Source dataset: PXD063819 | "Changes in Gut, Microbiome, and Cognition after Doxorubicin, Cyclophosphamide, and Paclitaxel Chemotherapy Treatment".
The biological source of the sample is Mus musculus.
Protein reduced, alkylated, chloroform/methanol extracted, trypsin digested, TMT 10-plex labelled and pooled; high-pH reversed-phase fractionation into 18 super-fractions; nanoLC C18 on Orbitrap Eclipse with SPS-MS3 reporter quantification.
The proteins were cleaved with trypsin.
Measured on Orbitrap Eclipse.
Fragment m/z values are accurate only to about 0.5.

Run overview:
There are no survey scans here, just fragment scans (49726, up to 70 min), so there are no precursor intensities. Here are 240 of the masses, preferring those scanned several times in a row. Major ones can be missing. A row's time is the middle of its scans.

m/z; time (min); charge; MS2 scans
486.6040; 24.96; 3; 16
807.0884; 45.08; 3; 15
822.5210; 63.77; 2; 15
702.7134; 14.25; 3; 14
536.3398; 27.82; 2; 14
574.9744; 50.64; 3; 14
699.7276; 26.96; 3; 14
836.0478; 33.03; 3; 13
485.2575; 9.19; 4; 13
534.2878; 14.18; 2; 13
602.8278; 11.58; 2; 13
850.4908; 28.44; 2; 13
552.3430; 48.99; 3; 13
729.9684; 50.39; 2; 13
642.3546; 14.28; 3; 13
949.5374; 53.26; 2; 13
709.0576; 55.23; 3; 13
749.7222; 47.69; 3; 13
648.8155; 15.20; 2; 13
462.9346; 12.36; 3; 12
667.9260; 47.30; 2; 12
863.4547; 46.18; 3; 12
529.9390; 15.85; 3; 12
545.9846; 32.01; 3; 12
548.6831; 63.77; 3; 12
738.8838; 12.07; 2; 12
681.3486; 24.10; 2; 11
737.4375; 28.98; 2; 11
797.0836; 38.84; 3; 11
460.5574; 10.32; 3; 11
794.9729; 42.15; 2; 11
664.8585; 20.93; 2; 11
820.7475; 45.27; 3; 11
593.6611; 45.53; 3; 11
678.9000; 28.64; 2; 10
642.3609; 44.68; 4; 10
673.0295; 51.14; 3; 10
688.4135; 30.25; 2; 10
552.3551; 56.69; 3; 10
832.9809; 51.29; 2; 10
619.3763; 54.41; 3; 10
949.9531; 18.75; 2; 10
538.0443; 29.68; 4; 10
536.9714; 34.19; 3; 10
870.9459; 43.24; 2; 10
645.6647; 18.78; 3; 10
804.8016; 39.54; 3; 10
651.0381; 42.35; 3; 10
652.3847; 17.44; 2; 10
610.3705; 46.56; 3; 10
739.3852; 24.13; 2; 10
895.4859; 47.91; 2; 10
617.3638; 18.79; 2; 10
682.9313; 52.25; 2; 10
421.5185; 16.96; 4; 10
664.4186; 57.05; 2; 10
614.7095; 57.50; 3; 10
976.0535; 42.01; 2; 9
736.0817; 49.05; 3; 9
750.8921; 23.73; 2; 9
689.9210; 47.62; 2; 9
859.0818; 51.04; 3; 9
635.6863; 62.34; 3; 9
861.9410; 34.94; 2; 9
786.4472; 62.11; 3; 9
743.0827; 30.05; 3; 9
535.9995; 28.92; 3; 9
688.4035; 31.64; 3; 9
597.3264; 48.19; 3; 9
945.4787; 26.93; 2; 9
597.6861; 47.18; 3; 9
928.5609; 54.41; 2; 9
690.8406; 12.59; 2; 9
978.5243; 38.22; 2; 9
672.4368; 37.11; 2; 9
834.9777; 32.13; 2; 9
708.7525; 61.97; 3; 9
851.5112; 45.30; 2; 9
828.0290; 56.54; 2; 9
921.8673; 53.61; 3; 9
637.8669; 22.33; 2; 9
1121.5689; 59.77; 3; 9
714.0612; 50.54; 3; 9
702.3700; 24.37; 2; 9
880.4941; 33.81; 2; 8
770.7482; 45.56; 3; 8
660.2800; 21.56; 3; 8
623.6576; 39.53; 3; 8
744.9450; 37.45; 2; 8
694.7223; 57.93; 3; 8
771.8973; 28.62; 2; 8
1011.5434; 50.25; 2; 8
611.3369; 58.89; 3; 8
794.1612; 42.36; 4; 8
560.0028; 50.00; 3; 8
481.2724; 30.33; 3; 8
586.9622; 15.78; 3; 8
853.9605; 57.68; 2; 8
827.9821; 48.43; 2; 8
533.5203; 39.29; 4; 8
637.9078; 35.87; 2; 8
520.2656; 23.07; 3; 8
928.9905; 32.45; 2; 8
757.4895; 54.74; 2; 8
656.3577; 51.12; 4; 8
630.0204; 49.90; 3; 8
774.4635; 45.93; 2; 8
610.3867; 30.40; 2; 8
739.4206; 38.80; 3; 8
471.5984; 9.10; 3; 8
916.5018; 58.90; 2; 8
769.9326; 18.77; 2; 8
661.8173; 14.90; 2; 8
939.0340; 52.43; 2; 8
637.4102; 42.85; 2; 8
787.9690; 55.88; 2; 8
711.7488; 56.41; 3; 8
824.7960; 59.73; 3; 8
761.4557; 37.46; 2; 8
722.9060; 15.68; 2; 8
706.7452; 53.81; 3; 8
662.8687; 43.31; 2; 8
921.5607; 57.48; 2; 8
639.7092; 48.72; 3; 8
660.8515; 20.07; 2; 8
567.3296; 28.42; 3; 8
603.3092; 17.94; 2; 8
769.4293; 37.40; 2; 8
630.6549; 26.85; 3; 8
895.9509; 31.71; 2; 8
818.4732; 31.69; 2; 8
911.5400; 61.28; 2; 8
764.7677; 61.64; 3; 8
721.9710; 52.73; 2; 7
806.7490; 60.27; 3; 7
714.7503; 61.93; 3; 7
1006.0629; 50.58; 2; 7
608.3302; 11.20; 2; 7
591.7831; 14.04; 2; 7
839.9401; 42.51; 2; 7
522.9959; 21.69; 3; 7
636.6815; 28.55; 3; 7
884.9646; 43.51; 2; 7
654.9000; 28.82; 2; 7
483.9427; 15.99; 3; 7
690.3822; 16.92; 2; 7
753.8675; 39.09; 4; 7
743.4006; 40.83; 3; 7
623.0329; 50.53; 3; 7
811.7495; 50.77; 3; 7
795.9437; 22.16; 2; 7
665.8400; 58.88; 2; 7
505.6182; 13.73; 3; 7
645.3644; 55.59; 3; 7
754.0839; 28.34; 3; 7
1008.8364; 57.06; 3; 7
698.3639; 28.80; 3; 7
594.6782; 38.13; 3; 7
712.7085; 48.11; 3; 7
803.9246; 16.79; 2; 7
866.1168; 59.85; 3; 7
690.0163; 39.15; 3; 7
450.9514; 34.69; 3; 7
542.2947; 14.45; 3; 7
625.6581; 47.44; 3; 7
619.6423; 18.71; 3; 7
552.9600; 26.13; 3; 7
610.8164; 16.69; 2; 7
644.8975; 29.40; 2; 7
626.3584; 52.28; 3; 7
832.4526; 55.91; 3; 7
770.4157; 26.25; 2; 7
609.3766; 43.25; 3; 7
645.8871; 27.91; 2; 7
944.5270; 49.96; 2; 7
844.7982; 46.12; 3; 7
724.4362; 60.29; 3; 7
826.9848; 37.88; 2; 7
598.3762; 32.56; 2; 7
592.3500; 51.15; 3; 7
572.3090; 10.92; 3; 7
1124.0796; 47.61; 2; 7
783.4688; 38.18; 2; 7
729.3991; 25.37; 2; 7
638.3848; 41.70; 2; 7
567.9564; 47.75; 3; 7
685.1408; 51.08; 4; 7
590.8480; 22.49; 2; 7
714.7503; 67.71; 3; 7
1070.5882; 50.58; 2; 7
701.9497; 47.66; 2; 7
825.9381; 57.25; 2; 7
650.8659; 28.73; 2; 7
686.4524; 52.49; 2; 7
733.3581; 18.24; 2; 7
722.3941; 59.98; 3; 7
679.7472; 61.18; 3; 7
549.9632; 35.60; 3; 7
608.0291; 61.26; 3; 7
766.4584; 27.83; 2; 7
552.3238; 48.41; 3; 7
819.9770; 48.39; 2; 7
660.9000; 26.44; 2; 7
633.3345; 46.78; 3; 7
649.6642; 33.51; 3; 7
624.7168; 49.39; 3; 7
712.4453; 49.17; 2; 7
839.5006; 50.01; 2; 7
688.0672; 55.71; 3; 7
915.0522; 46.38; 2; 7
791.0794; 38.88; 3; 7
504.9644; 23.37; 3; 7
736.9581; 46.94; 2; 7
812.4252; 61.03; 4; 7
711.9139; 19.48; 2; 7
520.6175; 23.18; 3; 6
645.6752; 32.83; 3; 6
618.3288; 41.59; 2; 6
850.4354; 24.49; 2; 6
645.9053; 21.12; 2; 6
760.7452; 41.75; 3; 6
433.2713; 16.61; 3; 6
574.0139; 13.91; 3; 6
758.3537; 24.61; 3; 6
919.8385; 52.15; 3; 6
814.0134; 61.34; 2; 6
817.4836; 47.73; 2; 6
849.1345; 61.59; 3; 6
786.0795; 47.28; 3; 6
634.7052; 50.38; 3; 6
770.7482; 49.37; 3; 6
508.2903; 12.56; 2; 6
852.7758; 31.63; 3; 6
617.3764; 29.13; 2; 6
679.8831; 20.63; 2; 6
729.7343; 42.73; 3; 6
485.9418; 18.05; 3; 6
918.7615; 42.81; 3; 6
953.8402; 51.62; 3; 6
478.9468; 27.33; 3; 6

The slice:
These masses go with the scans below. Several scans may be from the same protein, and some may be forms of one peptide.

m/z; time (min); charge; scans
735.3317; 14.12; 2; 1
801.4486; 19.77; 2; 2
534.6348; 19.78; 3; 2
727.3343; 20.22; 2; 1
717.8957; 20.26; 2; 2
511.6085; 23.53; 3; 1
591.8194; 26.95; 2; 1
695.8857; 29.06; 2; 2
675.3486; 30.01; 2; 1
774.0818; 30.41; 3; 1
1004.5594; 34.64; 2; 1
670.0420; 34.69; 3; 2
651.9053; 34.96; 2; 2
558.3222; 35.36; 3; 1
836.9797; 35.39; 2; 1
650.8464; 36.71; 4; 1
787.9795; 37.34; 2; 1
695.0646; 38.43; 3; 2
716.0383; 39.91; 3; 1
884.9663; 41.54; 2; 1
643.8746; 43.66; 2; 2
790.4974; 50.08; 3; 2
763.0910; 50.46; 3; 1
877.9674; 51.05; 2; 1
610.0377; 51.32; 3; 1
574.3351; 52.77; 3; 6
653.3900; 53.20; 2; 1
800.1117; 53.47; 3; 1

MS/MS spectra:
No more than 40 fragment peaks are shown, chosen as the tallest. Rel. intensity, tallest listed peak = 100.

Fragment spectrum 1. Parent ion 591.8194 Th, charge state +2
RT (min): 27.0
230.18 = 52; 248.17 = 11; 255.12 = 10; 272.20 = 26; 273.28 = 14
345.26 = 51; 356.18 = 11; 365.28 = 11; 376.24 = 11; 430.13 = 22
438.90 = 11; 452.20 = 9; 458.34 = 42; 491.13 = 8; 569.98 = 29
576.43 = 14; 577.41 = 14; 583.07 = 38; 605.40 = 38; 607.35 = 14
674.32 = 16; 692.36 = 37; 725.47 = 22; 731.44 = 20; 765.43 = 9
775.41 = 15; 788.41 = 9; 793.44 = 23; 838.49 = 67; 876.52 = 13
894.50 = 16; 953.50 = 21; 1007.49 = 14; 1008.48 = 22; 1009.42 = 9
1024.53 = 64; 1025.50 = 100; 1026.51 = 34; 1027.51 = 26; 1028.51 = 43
First choice: [TMT6plex]-DLFSTTNR (near certain, 99%)
Peak identities: {"725.47": "y6", "838.49": "y7", "345.26": "b1", "458.34": "b2", "605.40": "b3", "692.36": "b4", "793.44": "b5", "894.50": "b6", "1008.48": "b7", "272.20": "y2-17", "674.32": "b4-18", "775.41": "b5-18", "876.52": "b6-18", "577.41": "a3", "583.07": "prec-18(2+)", "1009.42": "b7 iso1"}

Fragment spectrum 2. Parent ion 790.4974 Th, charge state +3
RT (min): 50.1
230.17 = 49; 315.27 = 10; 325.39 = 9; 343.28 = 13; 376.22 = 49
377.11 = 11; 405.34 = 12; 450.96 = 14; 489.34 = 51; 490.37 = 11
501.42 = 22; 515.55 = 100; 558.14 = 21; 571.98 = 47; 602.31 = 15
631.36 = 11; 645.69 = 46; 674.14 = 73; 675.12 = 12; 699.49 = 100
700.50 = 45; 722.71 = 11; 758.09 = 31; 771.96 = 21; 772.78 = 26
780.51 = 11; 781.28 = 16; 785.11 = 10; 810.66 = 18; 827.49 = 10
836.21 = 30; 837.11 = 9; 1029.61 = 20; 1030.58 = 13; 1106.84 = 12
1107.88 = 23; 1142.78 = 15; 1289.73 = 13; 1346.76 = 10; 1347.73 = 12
First choice: [TMT6plex]-IAK[TMT6plex]EEIFGPVQPILK[TMT6plex] (near certain, 99%)
Peak identities: {"376.22": "y1", "489.34": "y2", "602.31": "y3", "699.49": "y4", "827.49": "y5", "343.28": "b1", "450.96": "b4(2+)", "1029.61": "b5", "515.55": "b5(2+)", "1142.78": "b6", "571.98": "b6(2+)", "1289.73": "b7", "645.69": "b7(2+)", "1346.76": "b8", "674.14": "b8(2+)", "722.71": "b9(2+)", "771.96": "b10(2+)", "836.21": "b11(2+)", "315.27": "a1", "377.11": "y1 iso1", "490.37": "y2 iso1", "700.50": "y4 iso1", "1030.58": "b5 iso1"}

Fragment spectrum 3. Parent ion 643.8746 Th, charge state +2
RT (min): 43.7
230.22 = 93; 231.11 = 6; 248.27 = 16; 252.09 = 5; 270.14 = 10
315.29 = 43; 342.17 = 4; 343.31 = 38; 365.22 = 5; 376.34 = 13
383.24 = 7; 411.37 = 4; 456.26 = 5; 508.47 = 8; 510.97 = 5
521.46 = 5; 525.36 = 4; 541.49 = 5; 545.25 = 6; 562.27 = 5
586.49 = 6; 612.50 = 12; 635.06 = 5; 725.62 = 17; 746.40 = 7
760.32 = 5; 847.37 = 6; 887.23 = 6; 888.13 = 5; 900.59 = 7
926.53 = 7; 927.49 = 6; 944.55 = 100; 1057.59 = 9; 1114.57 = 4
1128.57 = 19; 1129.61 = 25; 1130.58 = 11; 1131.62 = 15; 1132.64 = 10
First choice: [TMT6plex]-LPTALWSGGR (near certain, 99%)
Peak identities: {"376.34": "y4", "562.27": "y5", "746.40": "y7", "847.37": "y8", "944.55": "y9", "343.31": "b1", "541.49": "b3", "612.50": "b4", "725.62": "b5", "545.25": "y5-17", "926.53": "y9-18", "315.29": "a1", "635.06": "prec-18(2+)"}

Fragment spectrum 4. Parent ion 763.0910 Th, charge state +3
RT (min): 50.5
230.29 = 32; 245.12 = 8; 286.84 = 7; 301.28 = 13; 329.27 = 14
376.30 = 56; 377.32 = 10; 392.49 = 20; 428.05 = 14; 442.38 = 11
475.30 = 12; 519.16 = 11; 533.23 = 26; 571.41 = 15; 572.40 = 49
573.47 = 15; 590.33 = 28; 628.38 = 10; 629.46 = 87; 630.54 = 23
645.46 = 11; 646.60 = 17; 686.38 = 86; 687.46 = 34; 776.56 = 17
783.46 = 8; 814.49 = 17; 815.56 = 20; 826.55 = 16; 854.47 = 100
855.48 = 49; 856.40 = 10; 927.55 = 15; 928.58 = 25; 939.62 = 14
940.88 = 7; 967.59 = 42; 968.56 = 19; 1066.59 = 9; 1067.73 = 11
First choice: [TMT6plex]-VLEDPAIVSDENFGPVK[TMT6plex] (near certain, 99%)
Peak identities: {"376.30": "y1", "475.30": "y2", "572.40": "y3", "286.84": "y3(2+)", "629.46": "y4", "776.56": "y5", "329.27": "b1", "442.38": "b2", "571.41": "b3", "686.38": "b4", "783.46": "b5", "854.47": "b6", "967.59": "b7", "1066.59": "b8", "301.28": "a1", "826.55": "a6", "939.62": "a7", "377.32": "y1 iso1", "573.47": "y3 iso1", "630.54": "y4 iso1", "687.46": "b4 iso1", "855.48": "b6 iso1", "968.56": "b7 iso1"}

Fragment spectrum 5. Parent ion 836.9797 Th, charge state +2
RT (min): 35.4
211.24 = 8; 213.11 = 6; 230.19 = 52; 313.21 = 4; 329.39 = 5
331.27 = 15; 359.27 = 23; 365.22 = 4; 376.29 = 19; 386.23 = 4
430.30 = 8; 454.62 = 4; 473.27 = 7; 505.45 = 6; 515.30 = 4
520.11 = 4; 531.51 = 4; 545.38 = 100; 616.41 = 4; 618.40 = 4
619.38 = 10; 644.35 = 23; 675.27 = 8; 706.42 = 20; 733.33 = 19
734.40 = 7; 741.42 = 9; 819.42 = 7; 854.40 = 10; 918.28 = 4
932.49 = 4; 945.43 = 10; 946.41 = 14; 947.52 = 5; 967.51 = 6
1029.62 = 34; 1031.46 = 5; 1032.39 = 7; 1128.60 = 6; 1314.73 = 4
First choice: [TMT6plex]-EADVPLISNEK[TMT6plex] (near certain, 99%)
Peak identities: {"376.29": "y1", "505.45": "y2", "619.38": "y3", "706.42": "y4", "819.42": "y5", "932.49": "y6", "1029.62": "y7", "515.30": "y7(2+)", "1128.60": "y8", "1314.73": "y10", "359.27": "b1", "430.30": "b2", "545.38": "b3", "644.35": "b4", "741.42": "b5", "854.40": "b6", "967.51": "b7", "331.27": "a1", "616.41": "a4"}

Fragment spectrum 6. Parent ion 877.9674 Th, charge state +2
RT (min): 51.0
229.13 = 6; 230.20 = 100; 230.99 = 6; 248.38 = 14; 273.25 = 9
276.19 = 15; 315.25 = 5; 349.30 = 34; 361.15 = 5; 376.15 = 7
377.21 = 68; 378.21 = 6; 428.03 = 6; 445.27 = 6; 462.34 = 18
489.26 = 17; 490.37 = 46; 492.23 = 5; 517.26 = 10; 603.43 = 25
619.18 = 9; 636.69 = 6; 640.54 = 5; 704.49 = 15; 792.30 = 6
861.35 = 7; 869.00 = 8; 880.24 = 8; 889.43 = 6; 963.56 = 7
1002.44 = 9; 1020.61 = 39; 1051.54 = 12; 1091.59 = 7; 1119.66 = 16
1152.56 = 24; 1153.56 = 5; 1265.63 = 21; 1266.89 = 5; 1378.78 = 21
First choice: [TMT6plex]-FLLTGDSGVFQADR (near certain, 99%)
Peak identities: {"361.15": "y3", "489.26": "y4", "792.30": "y7", "1051.54": "y10", "1152.56": "y11", "1265.63": "y12", "1378.78": "y13", "377.21": "b1", "490.37": "b2", "603.43": "b3", "704.49": "b4", "963.56": "b7", "1020.61": "b8", "1119.66": "b9", "1266.89": "b10", "273.25": "y2-17", "861.35": "y8-18", "517.26": "y10-18(2+)", "1002.44": "b8-18", "349.30": "a1", "462.34": "a2", "1091.59": "a9", "869.00": "prec-18(2+)", "378.21": "b1 iso1", "1153.56": "y11 iso1"}

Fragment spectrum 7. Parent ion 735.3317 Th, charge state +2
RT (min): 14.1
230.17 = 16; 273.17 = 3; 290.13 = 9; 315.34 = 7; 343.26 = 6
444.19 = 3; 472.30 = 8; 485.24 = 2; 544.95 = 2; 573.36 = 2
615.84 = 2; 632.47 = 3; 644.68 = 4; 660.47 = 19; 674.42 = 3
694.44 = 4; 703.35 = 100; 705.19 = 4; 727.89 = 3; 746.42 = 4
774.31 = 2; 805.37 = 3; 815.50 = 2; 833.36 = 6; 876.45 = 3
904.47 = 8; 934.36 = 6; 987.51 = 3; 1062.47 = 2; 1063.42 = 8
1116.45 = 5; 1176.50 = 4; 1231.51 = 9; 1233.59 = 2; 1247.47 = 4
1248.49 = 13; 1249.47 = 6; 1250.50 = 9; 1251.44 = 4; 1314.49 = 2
First choice: [TMT6plex]-LEC[Carbamidomethyl]GGSAM[Oxidation]EDR (near certain, 99%)
Peak identities: {"290.13": "y2", "343.26": "b1", "472.30": "b2", "632.47": "b3", "746.42": "b5", "833.36": "b6", "904.47": "b7", "273.17": "y2-17", "815.50": "b6-18", "315.34": "a1", "444.19": "a2", "805.37": "a6", "876.45": "a7"}

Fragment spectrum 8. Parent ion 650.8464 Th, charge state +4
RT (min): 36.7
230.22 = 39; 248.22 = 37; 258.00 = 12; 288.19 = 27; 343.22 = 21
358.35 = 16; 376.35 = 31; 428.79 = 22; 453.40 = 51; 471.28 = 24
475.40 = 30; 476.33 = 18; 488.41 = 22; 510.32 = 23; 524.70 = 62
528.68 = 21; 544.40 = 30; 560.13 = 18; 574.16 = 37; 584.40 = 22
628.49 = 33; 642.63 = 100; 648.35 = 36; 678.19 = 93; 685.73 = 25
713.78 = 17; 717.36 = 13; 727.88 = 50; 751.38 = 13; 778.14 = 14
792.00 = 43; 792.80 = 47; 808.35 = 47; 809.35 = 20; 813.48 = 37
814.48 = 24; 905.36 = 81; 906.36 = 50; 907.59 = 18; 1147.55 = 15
First choice: [TMT6plex]-QLLTQPHVHAVELPC[Carbamidomethyl]C[Carbamidomethyl]AELR (near certain, 99%)
Peak identities: {"288.19": "y2", "488.41": "y4", "648.35": "y5", "808.35": "y6", "905.36": "y7", "1147.55": "y9", "358.35": "b1", "471.28": "b2", "584.40": "b3", "343.22": "b4(2+)", "813.48": "b5", "642.63": "b9(2+)", "678.19": "b10(2+)", "792.00": "b12(2+)", "528.68": "b12(3+)", "453.40": "y7(2+) or b2-18", "574.16": "b8(2+) or y9(2+)", "727.88": "y12(2+) or b11(2+)", "809.35": "y6 iso1", "814.48": "b5 iso1", "906.36": "y7 iso1"}

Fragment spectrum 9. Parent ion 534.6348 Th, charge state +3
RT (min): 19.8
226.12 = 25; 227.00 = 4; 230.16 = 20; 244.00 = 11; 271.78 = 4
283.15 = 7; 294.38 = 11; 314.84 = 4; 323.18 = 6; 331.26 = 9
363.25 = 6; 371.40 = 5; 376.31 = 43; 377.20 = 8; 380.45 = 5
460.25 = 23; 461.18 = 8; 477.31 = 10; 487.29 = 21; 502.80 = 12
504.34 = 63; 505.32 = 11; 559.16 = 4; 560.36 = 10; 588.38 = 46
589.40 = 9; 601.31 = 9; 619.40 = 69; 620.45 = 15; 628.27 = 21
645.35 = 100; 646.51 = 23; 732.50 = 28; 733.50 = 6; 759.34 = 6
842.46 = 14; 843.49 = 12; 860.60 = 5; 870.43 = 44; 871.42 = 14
First choice: [TMT6plex]-TEQGPQIDQK[TMT6plex] (near certain, 99%)
Peak identities: {"376.31": "y1", "504.34": "y2", "619.40": "y3", "732.50": "y4", "860.60": "y5", "331.26": "b1", "460.25": "b2", "588.38": "b3", "645.35": "b4", "323.18": "b4(2+)", "870.43": "b6", "487.29": "y2-17", "601.31": "y3-18", "560.36": "a3", "377.20": "y1 iso1", "461.18": "b2 iso1", "505.32": "y2 iso1", "589.40": "b3 iso1", "620.45": "y3 iso1", "646.51": "b4 iso1", "733.50": "y4 iso1", "871.42": "b6 iso1"}

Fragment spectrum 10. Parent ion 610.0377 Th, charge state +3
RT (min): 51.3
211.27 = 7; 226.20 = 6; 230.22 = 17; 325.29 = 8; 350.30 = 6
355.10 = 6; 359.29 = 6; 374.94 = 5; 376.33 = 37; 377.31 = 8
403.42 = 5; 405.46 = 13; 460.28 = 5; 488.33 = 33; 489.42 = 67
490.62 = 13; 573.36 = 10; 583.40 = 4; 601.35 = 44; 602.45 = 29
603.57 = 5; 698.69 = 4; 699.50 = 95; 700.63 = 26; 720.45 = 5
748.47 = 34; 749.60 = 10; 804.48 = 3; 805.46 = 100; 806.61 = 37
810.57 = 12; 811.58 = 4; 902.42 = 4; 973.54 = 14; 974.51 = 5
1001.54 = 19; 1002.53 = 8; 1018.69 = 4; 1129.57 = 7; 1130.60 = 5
Compared with scan 2, the neutral mass is about 541.38 Da lighter. Recurring here: scan 2's y1, y2, y3 and y4. Shifted by that mass: scan 2's b5 to 488.33 (b2 here), b6 to 601.35 (b3 here), b7 to 748.47 (b4 here), b8 to 805.46 (b5 here).
First choice: [TMT6plex]-EEIFGPVQPILK[TMT6plex] (near certain, 99%)
Peak identities: {"376.33": "y1", "489.42": "y2", "602.45": "y3", "699.50": "y4", "350.30": "y4(2+)", "488.33": "b2", "601.35": "b3", "748.47": "b4", "805.46": "b5", "902.42": "b6", "1001.54": "b7", "1129.57": "b8", "810.57": "y5-17", "405.46": "y5-18(2+)", "583.40": "b3-18", "460.28": "a2", "573.36": "a3", "720.45": "a4", "973.54": "a7", "377.31": "y1 iso1", "603.57": "y3 iso1", "700.63": "y4 iso1", "749.60": "b4 iso1", "806.61": "b5 iso1", "811.58": "y5-17 iso1", "1002.53": "b7 iso1", "1130.60": "b8 iso1"}

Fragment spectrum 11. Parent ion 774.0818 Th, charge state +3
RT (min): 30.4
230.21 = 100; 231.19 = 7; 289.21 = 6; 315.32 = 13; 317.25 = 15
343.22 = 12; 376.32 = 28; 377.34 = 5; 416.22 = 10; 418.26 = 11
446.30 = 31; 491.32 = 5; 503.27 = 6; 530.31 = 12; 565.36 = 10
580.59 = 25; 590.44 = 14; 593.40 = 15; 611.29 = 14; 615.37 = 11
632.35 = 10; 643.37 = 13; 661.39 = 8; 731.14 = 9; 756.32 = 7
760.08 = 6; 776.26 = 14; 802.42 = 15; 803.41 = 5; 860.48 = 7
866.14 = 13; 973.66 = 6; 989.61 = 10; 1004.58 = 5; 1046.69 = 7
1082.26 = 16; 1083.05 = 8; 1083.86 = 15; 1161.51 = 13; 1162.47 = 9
First choice: [TMT6plex]-IC[Carbamidomethyl]EVEEGDK[TMT6plex]PDVDK[TMT6plex] (near certain, 99%)
Peak identities: {"376.32": "y1", "491.32": "y2", "590.44": "y3", "802.42": "y5", "580.59": "y6(2+)", "731.14": "y9(2+)", "343.22": "b1", "503.27": "b2", "632.35": "b3", "860.48": "b5", "1046.69": "b7", "1161.51": "b8", "760.08": "b9(2+)", "866.14": "b11(2+)", "315.32": "a1", "989.61": "y13(2+) or b6", "377.34": "y1 iso1", "803.41": "y5 iso1", "1162.47": "b8 iso1"}

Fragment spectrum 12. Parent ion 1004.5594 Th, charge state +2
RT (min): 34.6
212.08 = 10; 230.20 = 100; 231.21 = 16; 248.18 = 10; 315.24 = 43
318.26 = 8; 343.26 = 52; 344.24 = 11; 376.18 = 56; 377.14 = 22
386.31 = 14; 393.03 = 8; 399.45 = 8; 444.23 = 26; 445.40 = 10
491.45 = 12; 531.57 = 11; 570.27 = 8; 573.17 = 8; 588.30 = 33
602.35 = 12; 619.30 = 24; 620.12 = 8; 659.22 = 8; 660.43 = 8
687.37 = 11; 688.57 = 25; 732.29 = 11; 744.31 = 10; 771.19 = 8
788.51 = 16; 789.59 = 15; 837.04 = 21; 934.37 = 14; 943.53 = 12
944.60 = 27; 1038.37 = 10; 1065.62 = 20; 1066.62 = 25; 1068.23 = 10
First choice: [TMT6plex]-ITSGVTYNPNLQDK[TMT6plex] (near certain, 99%)
Peak identities: {"376.18": "y1", "491.45": "y2", "619.30": "y3", "732.29": "y4", "943.53": "y6", "343.26": "b1", "444.23": "b2", "588.30": "b4", "687.37": "b5", "788.51": "b6", "1065.62": "b8", "570.27": "b4-18", "315.24": "a1", "445.40": "b2 iso1", "620.12": "y3 iso1"}

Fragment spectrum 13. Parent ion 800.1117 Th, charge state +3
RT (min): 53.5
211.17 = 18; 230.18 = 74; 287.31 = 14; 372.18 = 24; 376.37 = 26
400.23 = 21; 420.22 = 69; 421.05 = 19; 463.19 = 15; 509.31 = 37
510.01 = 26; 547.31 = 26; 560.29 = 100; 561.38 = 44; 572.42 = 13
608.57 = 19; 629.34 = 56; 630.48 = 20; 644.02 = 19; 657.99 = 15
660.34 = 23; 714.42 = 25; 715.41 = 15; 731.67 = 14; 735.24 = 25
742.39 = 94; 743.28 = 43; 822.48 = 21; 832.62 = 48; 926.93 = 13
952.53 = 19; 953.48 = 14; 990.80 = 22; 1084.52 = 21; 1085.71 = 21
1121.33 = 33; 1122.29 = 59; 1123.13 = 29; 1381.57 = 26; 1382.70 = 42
First choice: [TMT6plex]-GLFIK[TMT6plex]PTVFSDVTDNMR (near certain, 99%)
Peak identities: {"420.22": "y3", "735.24": "y6", "1084.52": "y9", "1381.57": "y12", "926.93": "y14(2+)", "287.31": "b1", "400.23": "b2", "547.31": "b3", "660.34": "b4", "509.31": "b5(2+)", "608.57": "b7(2+)", "657.99": "b8(2+)", "731.67": "b9(2+)", "832.62": "b11(2+)", "372.18": "a2", "421.05": "y3 iso1"}

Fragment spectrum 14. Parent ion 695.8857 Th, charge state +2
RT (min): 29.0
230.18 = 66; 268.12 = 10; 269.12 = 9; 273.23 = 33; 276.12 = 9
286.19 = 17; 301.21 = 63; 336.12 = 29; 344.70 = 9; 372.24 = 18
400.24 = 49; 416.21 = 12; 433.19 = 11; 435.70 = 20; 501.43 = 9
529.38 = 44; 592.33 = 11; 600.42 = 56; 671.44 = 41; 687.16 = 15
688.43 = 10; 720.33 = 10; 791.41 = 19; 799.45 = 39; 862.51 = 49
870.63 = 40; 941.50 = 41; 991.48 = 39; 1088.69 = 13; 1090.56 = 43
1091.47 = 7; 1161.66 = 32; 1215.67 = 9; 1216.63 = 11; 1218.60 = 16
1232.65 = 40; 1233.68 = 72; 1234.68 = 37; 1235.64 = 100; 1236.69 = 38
First choice: [TMT6plex]-AVEAAQAAFQR (near certain, 99%)
Peak identities: {"592.33": "y5", "720.33": "y6", "791.41": "y7", "862.51": "y8", "991.48": "y9", "1090.56": "y10", "301.21": "b1", "400.24": "b2", "529.38": "b3", "600.42": "b4", "671.44": "b5", "799.45": "b6", "870.63": "b7", "941.50": "b8", "1088.69": "b9", "1216.63": "b10", "286.19": "y2-17", "433.19": "y3-17", "273.23": "a1", "372.24": "a2", "501.43": "a3", "687.16": "prec-18(2+)", "1091.47": "y10 iso1"}

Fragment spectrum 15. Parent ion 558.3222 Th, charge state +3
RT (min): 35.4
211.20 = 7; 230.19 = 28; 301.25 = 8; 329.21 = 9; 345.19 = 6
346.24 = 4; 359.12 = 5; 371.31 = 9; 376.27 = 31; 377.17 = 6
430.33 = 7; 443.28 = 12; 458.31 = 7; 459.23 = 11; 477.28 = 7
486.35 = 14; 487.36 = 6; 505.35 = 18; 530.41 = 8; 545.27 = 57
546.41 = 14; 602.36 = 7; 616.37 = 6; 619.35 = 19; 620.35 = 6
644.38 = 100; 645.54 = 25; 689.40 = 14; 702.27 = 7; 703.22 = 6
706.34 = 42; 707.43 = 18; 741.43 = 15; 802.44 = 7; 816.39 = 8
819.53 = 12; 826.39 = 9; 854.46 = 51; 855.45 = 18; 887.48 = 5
The same neutral mass as scan 5, at another charge and at about the same time. Shared peaks include that scan's b4, b5, b6, y1, y2, y3, y4 and y5.
First choice: [TMT6plex]-EADVPLISNEK[TMT6plex] (near certain, 99%)
Peak identities: {"376.27": "y1", "505.35": "y2", "619.35": "y3", "706.34": "y4", "819.53": "y5", "359.12": "b1", "430.33": "b2", "545.27": "b3", "644.38": "b4", "741.43": "b5", "371.31": "b5(2+)", "854.46": "b6", "602.36": "y3-17", "689.40": "y4-17", "802.44": "y5-17", "616.37": "a4", "377.17": "y1 iso1", "546.41": "b3 iso1", "620.35": "y3 iso1", "645.54": "b4 iso1", "707.43": "y4 iso1", "855.45": "b6 iso1"}

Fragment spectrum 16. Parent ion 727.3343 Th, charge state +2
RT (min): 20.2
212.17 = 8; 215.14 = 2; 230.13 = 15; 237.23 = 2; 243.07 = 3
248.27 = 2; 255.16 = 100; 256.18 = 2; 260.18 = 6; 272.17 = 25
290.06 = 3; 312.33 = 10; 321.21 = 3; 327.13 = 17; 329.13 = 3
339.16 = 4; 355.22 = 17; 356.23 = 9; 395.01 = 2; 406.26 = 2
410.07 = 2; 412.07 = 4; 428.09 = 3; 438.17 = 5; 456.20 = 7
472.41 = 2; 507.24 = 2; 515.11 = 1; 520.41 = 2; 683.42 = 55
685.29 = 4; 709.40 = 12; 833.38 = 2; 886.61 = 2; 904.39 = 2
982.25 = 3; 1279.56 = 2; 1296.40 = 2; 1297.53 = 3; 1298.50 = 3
Relative to scan 7, this peptide measures about 15.99 Da lighter. Recurring here: scan 7's b6, b7 and y2.
First choice: [TMT6plex]-LEC[Carbamidomethyl]GGSAMEDR (very likely, 90%)
Peak identities: {"290.06": "y2", "982.25": "y9", "833.38": "b6", "904.39": "b7", "1279.56": "b10", "272.17": "y2-18"}

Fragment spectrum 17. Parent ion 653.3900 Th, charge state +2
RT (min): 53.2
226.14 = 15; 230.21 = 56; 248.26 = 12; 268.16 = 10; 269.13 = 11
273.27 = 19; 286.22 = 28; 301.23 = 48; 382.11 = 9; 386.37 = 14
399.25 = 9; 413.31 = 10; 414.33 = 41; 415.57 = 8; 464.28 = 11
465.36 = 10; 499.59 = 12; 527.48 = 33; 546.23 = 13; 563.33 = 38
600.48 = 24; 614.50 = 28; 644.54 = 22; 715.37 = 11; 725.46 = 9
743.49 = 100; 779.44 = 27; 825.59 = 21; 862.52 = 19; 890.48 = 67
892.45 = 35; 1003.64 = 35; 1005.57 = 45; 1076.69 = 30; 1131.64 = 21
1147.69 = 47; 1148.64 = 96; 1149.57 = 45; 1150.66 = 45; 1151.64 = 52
First choice: [TMT6plex]-ALLSEFLQR (near certain, 99%)
Peak identities: {"563.33": "y4", "779.44": "y6", "892.45": "y7", "1005.57": "y8", "301.23": "b1", "414.33": "b2", "527.48": "b3", "614.50": "b4", "743.49": "b5", "890.48": "b6", "1003.64": "b7", "1131.64": "b8", "286.22": "y2-17", "399.25": "y3-17", "546.23": "y4-17", "725.46": "b5-18", "273.27": "a1", "386.37": "a2", "862.52": "a6", "644.54": "prec-18(2+)"}

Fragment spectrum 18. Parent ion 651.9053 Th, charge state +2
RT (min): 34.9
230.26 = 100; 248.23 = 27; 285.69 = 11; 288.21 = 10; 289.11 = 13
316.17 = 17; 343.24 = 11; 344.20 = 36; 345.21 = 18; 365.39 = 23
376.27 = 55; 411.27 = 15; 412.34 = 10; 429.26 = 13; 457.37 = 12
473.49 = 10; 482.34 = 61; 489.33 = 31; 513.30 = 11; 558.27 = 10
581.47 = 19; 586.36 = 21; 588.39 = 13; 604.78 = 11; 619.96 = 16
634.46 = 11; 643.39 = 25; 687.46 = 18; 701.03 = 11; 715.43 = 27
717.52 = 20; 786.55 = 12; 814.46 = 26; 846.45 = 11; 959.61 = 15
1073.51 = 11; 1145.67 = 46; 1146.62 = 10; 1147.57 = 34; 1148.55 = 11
First choice: [TMT6plex]-NLEEVIK[TMT6plex] (near certain, 99%)
Peak identities: {"376.27": "y1", "489.33": "y2", "588.39": "y3", "717.52": "y4", "846.45": "y5", "959.61": "y6", "344.20": "b1", "457.37": "b2", "586.36": "b3", "715.43": "b4", "814.46": "b5", "316.17": "a1", "429.26": "a2", "558.27": "a3"}

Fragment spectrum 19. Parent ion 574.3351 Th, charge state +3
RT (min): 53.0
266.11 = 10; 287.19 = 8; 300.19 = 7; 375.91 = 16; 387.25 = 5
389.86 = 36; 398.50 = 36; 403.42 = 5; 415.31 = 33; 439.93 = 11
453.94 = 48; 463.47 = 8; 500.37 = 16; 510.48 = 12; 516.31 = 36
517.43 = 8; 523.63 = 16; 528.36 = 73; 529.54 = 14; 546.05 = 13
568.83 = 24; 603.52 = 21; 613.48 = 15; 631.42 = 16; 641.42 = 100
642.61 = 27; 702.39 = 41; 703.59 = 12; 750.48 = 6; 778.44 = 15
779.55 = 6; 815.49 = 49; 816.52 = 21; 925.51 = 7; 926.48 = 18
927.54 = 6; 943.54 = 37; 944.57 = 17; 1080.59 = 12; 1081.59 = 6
First choice: [TMT6plex]-GQLLHQLADLVER (near certain, 99%)
Peak identities: {"403.42": "y3", "516.31": "y4", "631.42": "y5", "702.39": "y6", "815.49": "y7", "943.54": "y8", "1080.59": "y9", "398.50": "y10(3+)", "287.19": "b1", "415.31": "b2", "528.36": "b3", "641.42": "b4", "778.44": "b5", "389.86": "b5(2+)", "453.94": "b6(2+)", "510.48": "b7(2+)", "546.05": "b8(2+)", "603.52": "b9(2+)", "925.51": "y8-18", "926.48": "y8-17", "463.47": "y8-18(2+)", "387.25": "a2", "500.37": "a3", "613.48": "a4", "750.48": "a5", "517.43": "y4 iso1", "529.54": "b3 iso1", "642.61": "b4 iso1", "779.55": "b5 iso1", "816.52": "y7 iso1", "927.54": "y8-17 iso1", "944.57": "y8 iso1", "1081.59": "y9 iso1"}

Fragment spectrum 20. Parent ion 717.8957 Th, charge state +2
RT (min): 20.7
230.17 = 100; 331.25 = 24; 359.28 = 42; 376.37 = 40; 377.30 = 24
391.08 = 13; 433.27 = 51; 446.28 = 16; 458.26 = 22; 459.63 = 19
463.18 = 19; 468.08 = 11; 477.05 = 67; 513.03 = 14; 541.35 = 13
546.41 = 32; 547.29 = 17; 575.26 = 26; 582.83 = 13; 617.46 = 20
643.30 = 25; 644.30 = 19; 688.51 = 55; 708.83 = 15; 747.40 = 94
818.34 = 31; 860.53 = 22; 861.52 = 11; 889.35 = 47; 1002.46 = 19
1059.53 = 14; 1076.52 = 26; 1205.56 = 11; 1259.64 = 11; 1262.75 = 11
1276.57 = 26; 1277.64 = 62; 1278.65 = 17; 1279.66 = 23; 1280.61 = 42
First choice: [TMT6plex]-ESEGDAALGK[TMT6plex] (near certain, 99%)
Peak identities: {"376.37": "y1", "433.27": "y2", "546.41": "y3", "617.46": "y4", "688.51": "y5", "860.53": "y7", "1076.52": "y9", "359.28": "b1", "446.28": "b2", "575.26": "b3", "747.40": "b5", "818.34": "b6", "889.35": "b7", "1002.46": "b8", "1059.53": "b9", "331.25": "a1", "708.83": "prec-18(2+)", "861.52": "y7 iso1"}

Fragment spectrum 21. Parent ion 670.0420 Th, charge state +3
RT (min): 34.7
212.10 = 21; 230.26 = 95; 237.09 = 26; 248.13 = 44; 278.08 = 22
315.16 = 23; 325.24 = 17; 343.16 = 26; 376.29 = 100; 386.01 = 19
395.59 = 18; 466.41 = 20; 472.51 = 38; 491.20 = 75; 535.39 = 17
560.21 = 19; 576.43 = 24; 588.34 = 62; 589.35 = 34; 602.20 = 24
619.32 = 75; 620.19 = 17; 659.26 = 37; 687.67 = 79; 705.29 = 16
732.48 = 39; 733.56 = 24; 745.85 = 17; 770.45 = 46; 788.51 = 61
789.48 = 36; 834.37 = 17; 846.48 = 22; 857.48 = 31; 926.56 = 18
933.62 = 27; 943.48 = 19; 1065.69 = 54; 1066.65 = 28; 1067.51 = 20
The same neutral mass as scan 12, in a different charge state and at about the same time. The peaks in common include that scan's b5, b6, b8, y1, y2, y3, y4 and y6.
First choice: [TMT6plex]-ITSGVTYNPNLQDK[TMT6plex] (near certain, 99%)
Peak identities: {"376.29": "y1", "491.20": "y2", "619.32": "y3", "732.48": "y4", "846.48": "y5", "943.48": "y6", "472.51": "y6(2+)", "343.16": "b1", "588.34": "b4", "687.67": "b5", "788.51": "b6", "1065.69": "b8", "926.56": "y6-17", "770.45": "b6-18", "933.62": "b7-18", "315.16": "a1", "620.19": "y3 iso1", "733.56": "y4 iso1", "789.48": "b6 iso1", "1066.65": "b8 iso1"}

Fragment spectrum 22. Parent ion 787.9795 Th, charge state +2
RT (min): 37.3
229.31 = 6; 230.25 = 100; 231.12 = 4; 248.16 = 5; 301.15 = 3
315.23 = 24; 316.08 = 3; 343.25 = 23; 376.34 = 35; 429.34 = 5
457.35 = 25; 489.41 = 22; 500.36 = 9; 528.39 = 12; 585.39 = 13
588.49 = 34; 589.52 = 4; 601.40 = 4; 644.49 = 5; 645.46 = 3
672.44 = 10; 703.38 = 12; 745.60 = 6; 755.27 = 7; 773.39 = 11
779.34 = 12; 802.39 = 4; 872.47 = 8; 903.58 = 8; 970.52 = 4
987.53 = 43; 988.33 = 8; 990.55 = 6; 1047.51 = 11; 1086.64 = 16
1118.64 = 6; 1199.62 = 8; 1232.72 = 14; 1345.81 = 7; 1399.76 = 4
First choice: [TMT6plex]-INAGSTVDVLK[TMT6plex] (near certain, 99%)
Peak identities: {"376.34": "y1", "489.41": "y2", "588.49": "y3", "703.38": "y4", "802.39": "y5", "903.58": "y6", "990.55": "y7", "1047.51": "y8", "1118.64": "y9", "1232.72": "y10", "343.25": "b1", "457.35": "b2", "528.39": "b3", "585.39": "b4", "672.44": "b5", "773.39": "b6", "872.47": "b7", "987.53": "b8", "1086.64": "b9", "1199.62": "b10", "970.52": "b8-17", "315.23": "a1", "429.34": "a2", "500.36": "a3", "644.49": "a5", "589.52": "y3 iso1"}

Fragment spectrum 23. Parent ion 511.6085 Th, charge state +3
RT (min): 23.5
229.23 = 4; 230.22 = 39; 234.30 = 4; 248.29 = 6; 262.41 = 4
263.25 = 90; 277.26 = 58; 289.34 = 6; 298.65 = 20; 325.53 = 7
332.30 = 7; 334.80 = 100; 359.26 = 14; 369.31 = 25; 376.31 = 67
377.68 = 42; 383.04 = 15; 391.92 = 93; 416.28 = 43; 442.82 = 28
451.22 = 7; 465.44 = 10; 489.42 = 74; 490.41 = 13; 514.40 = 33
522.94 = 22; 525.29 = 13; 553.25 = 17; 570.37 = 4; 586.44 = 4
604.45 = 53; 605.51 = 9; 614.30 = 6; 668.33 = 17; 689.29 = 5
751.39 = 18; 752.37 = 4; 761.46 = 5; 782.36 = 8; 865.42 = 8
First choice: [TMT6plex]-EGHDNFDLK[TMT6plex] (near certain, 99%)
Peak identities: {"376.31": "y1", "489.42": "y2", "604.45": "y3", "751.39": "y4", "865.42": "y5", "359.26": "b1", "416.28": "b2", "553.25": "b3", "277.26": "b3(2+)", "668.33": "b4", "334.80": "b4(2+)", "782.36": "b5", "391.92": "b5(2+)", "465.44": "b6(2+)", "522.94": "b7(2+)", "586.44": "y3-18", "570.37": "b8-18(2+)", "525.29": "a3", "383.04": "b5-18(2+) or b5-17(2+)", "490.41": "y2 iso1", "605.51": "y3 iso1", "752.37": "y4 iso1"}

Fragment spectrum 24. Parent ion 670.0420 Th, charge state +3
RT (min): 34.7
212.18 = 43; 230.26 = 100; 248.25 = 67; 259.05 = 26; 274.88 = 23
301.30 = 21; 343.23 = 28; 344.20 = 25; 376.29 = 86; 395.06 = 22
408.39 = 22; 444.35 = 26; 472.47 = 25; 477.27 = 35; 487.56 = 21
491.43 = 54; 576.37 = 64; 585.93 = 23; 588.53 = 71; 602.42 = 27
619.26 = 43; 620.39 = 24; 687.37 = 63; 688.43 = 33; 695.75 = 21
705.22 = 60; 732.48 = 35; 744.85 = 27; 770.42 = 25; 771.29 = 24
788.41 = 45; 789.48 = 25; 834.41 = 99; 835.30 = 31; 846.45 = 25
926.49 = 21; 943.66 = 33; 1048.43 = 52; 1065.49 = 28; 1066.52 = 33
Same precursor as scan 21 and at about the same time. The peaks in common include that scan's b8, y1, y2, y3, y4, y5, y6 and y6(2+).
First choice: [TMT6plex]-ITSGVTYNPNLQDK[TMT6plex] (near certain, 99%)
Peak identities: {"376.29": "y1", "491.43": "y2", "619.26": "y3", "732.48": "y4", "846.45": "y5", "943.66": "y6", "472.47": "y6(2+)", "343.23": "b1", "444.35": "b2", "588.53": "b4", "687.37": "b5", "788.41": "b6", "1065.49": "b8", "695.75": "b11(2+)", "926.49": "y6-17", "770.42": "b6-18", "688.43": "b5 iso1", "789.48": "b6 iso1"}

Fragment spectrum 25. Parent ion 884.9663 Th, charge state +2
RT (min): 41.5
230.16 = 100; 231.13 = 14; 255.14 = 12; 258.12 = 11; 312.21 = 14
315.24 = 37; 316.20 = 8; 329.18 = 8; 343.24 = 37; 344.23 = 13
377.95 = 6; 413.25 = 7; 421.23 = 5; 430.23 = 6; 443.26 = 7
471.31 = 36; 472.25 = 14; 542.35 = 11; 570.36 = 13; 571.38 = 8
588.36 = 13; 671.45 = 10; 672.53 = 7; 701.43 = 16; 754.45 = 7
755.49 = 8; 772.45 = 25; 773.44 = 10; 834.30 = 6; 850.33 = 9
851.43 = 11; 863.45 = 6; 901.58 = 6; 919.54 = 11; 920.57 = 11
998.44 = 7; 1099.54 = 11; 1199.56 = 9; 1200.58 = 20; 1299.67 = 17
First choice: [TMT6plex]-IQVTTFPC[Carbamidomethyl]YTGPR (near certain, 99%)
Peak identities: {"329.18": "y3", "430.23": "y4", "850.33": "y7", "1199.56": "y10", "343.24": "b1", "471.31": "b2", "570.36": "b3", "671.45": "b4", "772.45": "b5", "919.54": "b6", "255.14": "y2-17", "312.21": "y3-17", "413.25": "y4-17", "754.45": "b5-18", "755.49": "b5-17", "901.58": "b6-18", "998.44": "b7-18", "315.24": "a1", "443.26": "a2", "542.35": "a3", "472.25": "b2 iso1", "773.44": "b5 iso1"}

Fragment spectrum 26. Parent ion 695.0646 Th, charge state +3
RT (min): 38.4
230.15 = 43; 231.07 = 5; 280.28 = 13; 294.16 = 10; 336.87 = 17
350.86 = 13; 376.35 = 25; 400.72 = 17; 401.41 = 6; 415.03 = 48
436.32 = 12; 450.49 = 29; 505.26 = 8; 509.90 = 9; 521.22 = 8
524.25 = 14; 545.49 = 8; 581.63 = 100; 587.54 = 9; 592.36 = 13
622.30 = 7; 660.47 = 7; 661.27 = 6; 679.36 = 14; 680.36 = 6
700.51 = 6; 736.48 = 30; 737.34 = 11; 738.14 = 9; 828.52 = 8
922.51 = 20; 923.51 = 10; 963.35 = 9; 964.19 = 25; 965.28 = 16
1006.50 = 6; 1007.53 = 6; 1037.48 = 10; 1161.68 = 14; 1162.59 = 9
First choice: [TMT6plex]-K[TMT6plex]LQAFDWGSSEK[TMT6plex] (near certain, 99%)
Peak identities: {"376.35": "y1", "505.26": "y2", "592.36": "y3", "679.36": "y4", "736.48": "y5", "922.51": "y6", "1037.48": "y7", "587.54": "b1", "294.16": "b1(2+)", "700.51": "b2", "350.86": "b2(2+)", "828.52": "b3", "415.03": "b3(2+)", "450.49": "b4(2+)", "1161.68": "b6", "581.63": "b6(2+)", "680.36": "y4 iso1", "737.34": "y5 iso1", "923.51": "y6 iso1", "1162.59": "b6 iso1"}

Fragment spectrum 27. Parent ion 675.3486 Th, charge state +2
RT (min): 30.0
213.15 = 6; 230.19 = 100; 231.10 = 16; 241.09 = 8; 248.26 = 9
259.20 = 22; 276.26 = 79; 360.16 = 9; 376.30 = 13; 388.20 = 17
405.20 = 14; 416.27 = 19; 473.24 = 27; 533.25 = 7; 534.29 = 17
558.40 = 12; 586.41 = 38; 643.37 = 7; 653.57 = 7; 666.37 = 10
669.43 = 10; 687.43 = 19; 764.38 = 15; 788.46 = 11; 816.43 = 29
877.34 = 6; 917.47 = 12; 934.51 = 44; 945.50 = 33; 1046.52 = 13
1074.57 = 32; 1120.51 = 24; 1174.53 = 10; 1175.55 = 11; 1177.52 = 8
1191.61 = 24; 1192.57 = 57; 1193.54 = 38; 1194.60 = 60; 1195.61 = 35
First choice: [TMT6plex]-WGITEEETR (near certain, 99%)
Peak identities: {"276.26": "y2", "405.20": "y3", "534.29": "y4", "764.38": "y6", "877.34": "y7", "934.51": "y8", "416.27": "b1", "473.24": "b2", "586.41": "b3", "687.43": "b4", "816.43": "b5", "945.50": "b6", "1074.57": "b7", "1175.55": "b8", "259.20": "y2-17", "917.47": "y8-17", "669.43": "b4-18", "558.40": "a3", "788.46": "a5", "1046.52": "a7", "388.20": "a1 or y3-17", "666.37": "prec-18(2+)"}

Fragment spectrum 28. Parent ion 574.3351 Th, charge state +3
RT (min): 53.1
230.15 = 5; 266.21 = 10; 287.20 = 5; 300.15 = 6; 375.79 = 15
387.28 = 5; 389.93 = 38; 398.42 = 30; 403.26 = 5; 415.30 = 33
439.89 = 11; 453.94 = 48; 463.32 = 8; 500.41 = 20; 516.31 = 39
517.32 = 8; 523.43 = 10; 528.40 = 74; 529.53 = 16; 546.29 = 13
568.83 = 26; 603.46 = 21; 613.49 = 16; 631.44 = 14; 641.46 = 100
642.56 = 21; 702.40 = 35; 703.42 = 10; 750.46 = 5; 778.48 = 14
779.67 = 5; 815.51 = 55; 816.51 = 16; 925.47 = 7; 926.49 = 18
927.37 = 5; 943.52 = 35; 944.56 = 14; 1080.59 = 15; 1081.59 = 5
Same precursor as scan 19 and at about the same time. The peaks in common include scan 19's b9(2+), y3, y4, y5, y6, y7, y8 and y9.
First choice: [TMT6plex]-GQLLHQLADLVER (near certain, 99%)
Peak identities: {"403.26": "y3", "516.31": "y4", "631.44": "y5", "702.40": "y6", "815.51": "y7", "943.52": "y8", "1080.59": "y9", "415.30": "b2", "528.40": "b3", "641.46": "b4", "778.48": "b5", "389.93": "b5(2+)", "453.94": "b6(2+)", "546.29": "b8(2+)", "603.46": "b9(2+)", "925.47": "y8-18", "926.49": "y8-17", "463.32": "y8-18(2+)", "387.28": "a2", "500.41": "a3", "613.49": "a4", "750.46": "a5", "517.32": "y4 iso1", "529.53": "b3 iso1", "642.56": "b4 iso1", "703.42": "y6 iso1", "779.67": "b5 iso1", "816.51": "y7 iso1", "927.37": "y8-17 iso1", "944.56": "y8 iso1", "1081.59": "y9 iso1"}

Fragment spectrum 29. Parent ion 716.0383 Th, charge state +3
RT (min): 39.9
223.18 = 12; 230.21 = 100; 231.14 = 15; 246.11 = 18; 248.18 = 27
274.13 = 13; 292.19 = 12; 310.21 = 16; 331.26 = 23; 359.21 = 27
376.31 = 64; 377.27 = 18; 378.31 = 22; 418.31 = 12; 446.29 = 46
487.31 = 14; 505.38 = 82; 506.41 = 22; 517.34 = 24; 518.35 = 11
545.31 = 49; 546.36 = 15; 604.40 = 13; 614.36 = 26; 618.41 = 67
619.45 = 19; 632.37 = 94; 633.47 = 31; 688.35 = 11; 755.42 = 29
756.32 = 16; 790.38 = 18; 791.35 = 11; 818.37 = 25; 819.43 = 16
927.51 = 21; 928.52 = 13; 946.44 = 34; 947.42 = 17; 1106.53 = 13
First choice: [TMT6plex]-ESVSWQC[Carbamidomethyl]LGDHLEK[TMT6plex] (near certain, 99%)
Peak identities: {"376.31": "y1", "505.38": "y2", "618.41": "y3", "755.42": "y4", "378.31": "y4(2+)", "927.51": "y6", "359.21": "b1", "446.29": "b2", "545.31": "b3", "632.37": "b4", "818.37": "b5", "946.44": "b6", "1106.53": "b7", "487.31": "y2-18", "614.36": "b4-18", "331.26": "a1", "418.31": "a2", "517.34": "a3", "604.40": "a4", "377.27": "y1 iso1", "506.41": "y2 iso1", "546.36": "b3 iso1", "619.45": "y3 iso1", "633.47": "b4 iso1", "756.32": "y4 iso1", "819.43": "b5 iso1", "947.42": "b6 iso1"}

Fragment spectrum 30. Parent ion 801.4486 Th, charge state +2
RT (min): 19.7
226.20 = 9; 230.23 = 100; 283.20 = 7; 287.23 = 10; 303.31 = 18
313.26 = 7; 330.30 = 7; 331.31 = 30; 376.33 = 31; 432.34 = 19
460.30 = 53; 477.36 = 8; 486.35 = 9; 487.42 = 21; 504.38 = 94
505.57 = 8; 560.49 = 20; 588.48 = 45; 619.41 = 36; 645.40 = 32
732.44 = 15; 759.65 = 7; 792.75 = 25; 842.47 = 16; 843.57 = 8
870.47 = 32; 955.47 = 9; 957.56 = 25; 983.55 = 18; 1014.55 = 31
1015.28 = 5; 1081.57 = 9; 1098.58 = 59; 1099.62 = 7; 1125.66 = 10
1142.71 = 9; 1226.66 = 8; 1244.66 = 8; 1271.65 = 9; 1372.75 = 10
Same neutral mass as scan 9, at another charge and at about the same time. The peaks in common include that scan's b2, b3, b4, b6, y1, y2, y3 and y4.
First choice: [TMT6plex]-TEQGPQIDQK[TMT6plex] (near certain, 99%)
Peak identities: {"376.33": "y1", "504.38": "y2", "619.41": "y3", "732.44": "y4", "957.56": "y6", "1014.55": "y7", "1142.71": "y8", "1271.65": "y9", "331.31": "b1", "460.30": "b2", "588.48": "b3", "645.40": "b4", "870.47": "b6", "983.55": "b7", "1098.58": "b8", "1226.66": "b9", "486.35": "y2-18", "487.42": "y2-17", "1125.66": "y8-17", "1081.57": "b8-17", "303.31": "a1", "432.34": "a2", "560.49": "a3", "842.47": "a6 or y5-18", "792.75": "prec-18(2+)", "505.57": "y2 iso1", "1099.62": "b8 iso1"}

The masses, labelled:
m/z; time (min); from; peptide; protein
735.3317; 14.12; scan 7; [TMT6plex]-LEC[Carbamidomethyl]GGSAM[Oxidation]EDR; Aldh1a3
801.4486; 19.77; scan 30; [TMT6plex]-TEQGPQIDQK[TMT6plex]; Aldh1a3
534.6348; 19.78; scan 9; [TMT6plex]-TEQGPQIDQK[TMT6plex]; Aldh1a3
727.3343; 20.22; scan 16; [TMT6plex]-LEC[Carbamidomethyl]GGSAMEDR; Aldh1a3
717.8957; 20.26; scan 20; [TMT6plex]-ESEGDAALGK[TMT6plex]; Tmprss15
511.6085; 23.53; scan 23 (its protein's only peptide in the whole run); [TMT6plex]-EGHDNFDLK[TMT6plex]; Zfyve19 (rests on one peptide)
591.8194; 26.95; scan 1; [TMT6plex]-DLFSTTNR; Tmprss15
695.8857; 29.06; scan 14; [TMT6plex]-AVEAAQAAFQR; Aldh1a3
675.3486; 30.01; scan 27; [TMT6plex]-WGITEEETR; Tep1
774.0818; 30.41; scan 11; [TMT6plex]-IC[Carbamidomethyl]EVEEGDK[TMT6plex]PDVDK[TMT6plex]; Aldh1a3
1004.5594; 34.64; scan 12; [TMT6plex]-ITSGVTYNPNLQDK[TMT6plex]; Tmprss15
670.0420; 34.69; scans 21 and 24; [TMT6plex]-ITSGVTYNPNLQDK[TMT6plex]; Tmprss15
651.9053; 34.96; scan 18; [TMT6plex]-NLEEVIK[TMT6plex]; Aldh1a3
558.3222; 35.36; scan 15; [TMT6plex]-EADVPLISNEK[TMT6plex]; Tmprss15
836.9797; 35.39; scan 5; [TMT6plex]-EADVPLISNEK[TMT6plex]; Tmprss15
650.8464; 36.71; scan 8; [TMT6plex]-QLLTQPHVHAVELPC[Carbamidomethyl]C[Carbamidomethyl]AELR; Tep1
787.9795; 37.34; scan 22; [TMT6plex]-INAGSTVDVLK[TMT6plex]; Tmprss15
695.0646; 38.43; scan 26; [TMT6plex]-K[TMT6plex]LQAFDWGSSEK[TMT6plex]; Lipa
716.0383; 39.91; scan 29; [TMT6plex]-ESVSWQC[Carbamidomethyl]LGDHLEK[TMT6plex]; Cyb5r4
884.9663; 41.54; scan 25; [TMT6plex]-IQVTTFPC[Carbamidomethyl]YTGPR; Tmprss15
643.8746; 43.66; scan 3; [TMT6plex]-LPTALWSGGR; Lipa
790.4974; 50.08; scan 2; [TMT6plex]-IAK[TMT6plex]EEIFGPVQPILK[TMT6plex]; Aldh1a3
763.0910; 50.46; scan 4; [TMT6plex]-VLEDPAIVSDENFGPVK[TMT6plex]; Nadk
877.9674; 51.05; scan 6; [TMT6plex]-FLLTGDSGVFQADR; Tmprss15
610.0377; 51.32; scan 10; [TMT6plex]-EEIFGPVQPILK[TMT6plex]; Aldh1a3
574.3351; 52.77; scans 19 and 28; [TMT6plex]-GQLLHQLADLVER; Aldh1a3
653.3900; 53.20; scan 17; [TMT6plex]-ALLSEFLQR; Cyb5r4
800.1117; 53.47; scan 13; [TMT6plex]-GLFIK[TMT6plex]PTVFSDVTDNMR; Aldh1a3

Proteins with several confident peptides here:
- Scans 1, 5, 6, 12, 15, 20, 21, 22, 24 and 25: 7 peptides of Enteropeptidase (Tmprss15, P97435). These scans cover residues 45-54, 64-77, 274-287, 414-426, 649-656 and 969-990 of its 1069 residues.
- Scans 2, 7, 9, 10, 11, 13, 14, 16, 18, 19, 28 and 30: 9 peptides of Retinaldehyde dehydrogenase 3 (Aldh1a3, Q9JHW9). These scans cover residues 60-84, 97-109, 351-360, 379-421 and 424-430 of its 512 residues.
- Scans 3 and 26: 2 peptides of Lysosomal acid lipase/cholesteryl ester hydrolase (Lipa, Q9Z0M5). These scans cover residues 302-313 and 333-342 of its 397 residues.
- Scans 8 and 27: 2 peptides of Telomerase protein component 1 (Tep1, P97499). These scans cover residues 952-960 and 2047-2066 of its 2629 residues.
- Scans 17 and 29: 2 peptides of Cytochrome b5 reductase 4 (Cyb5r4, Q3TDX8). These scans cover residues 255-268 and 480-488 of its 528 residues.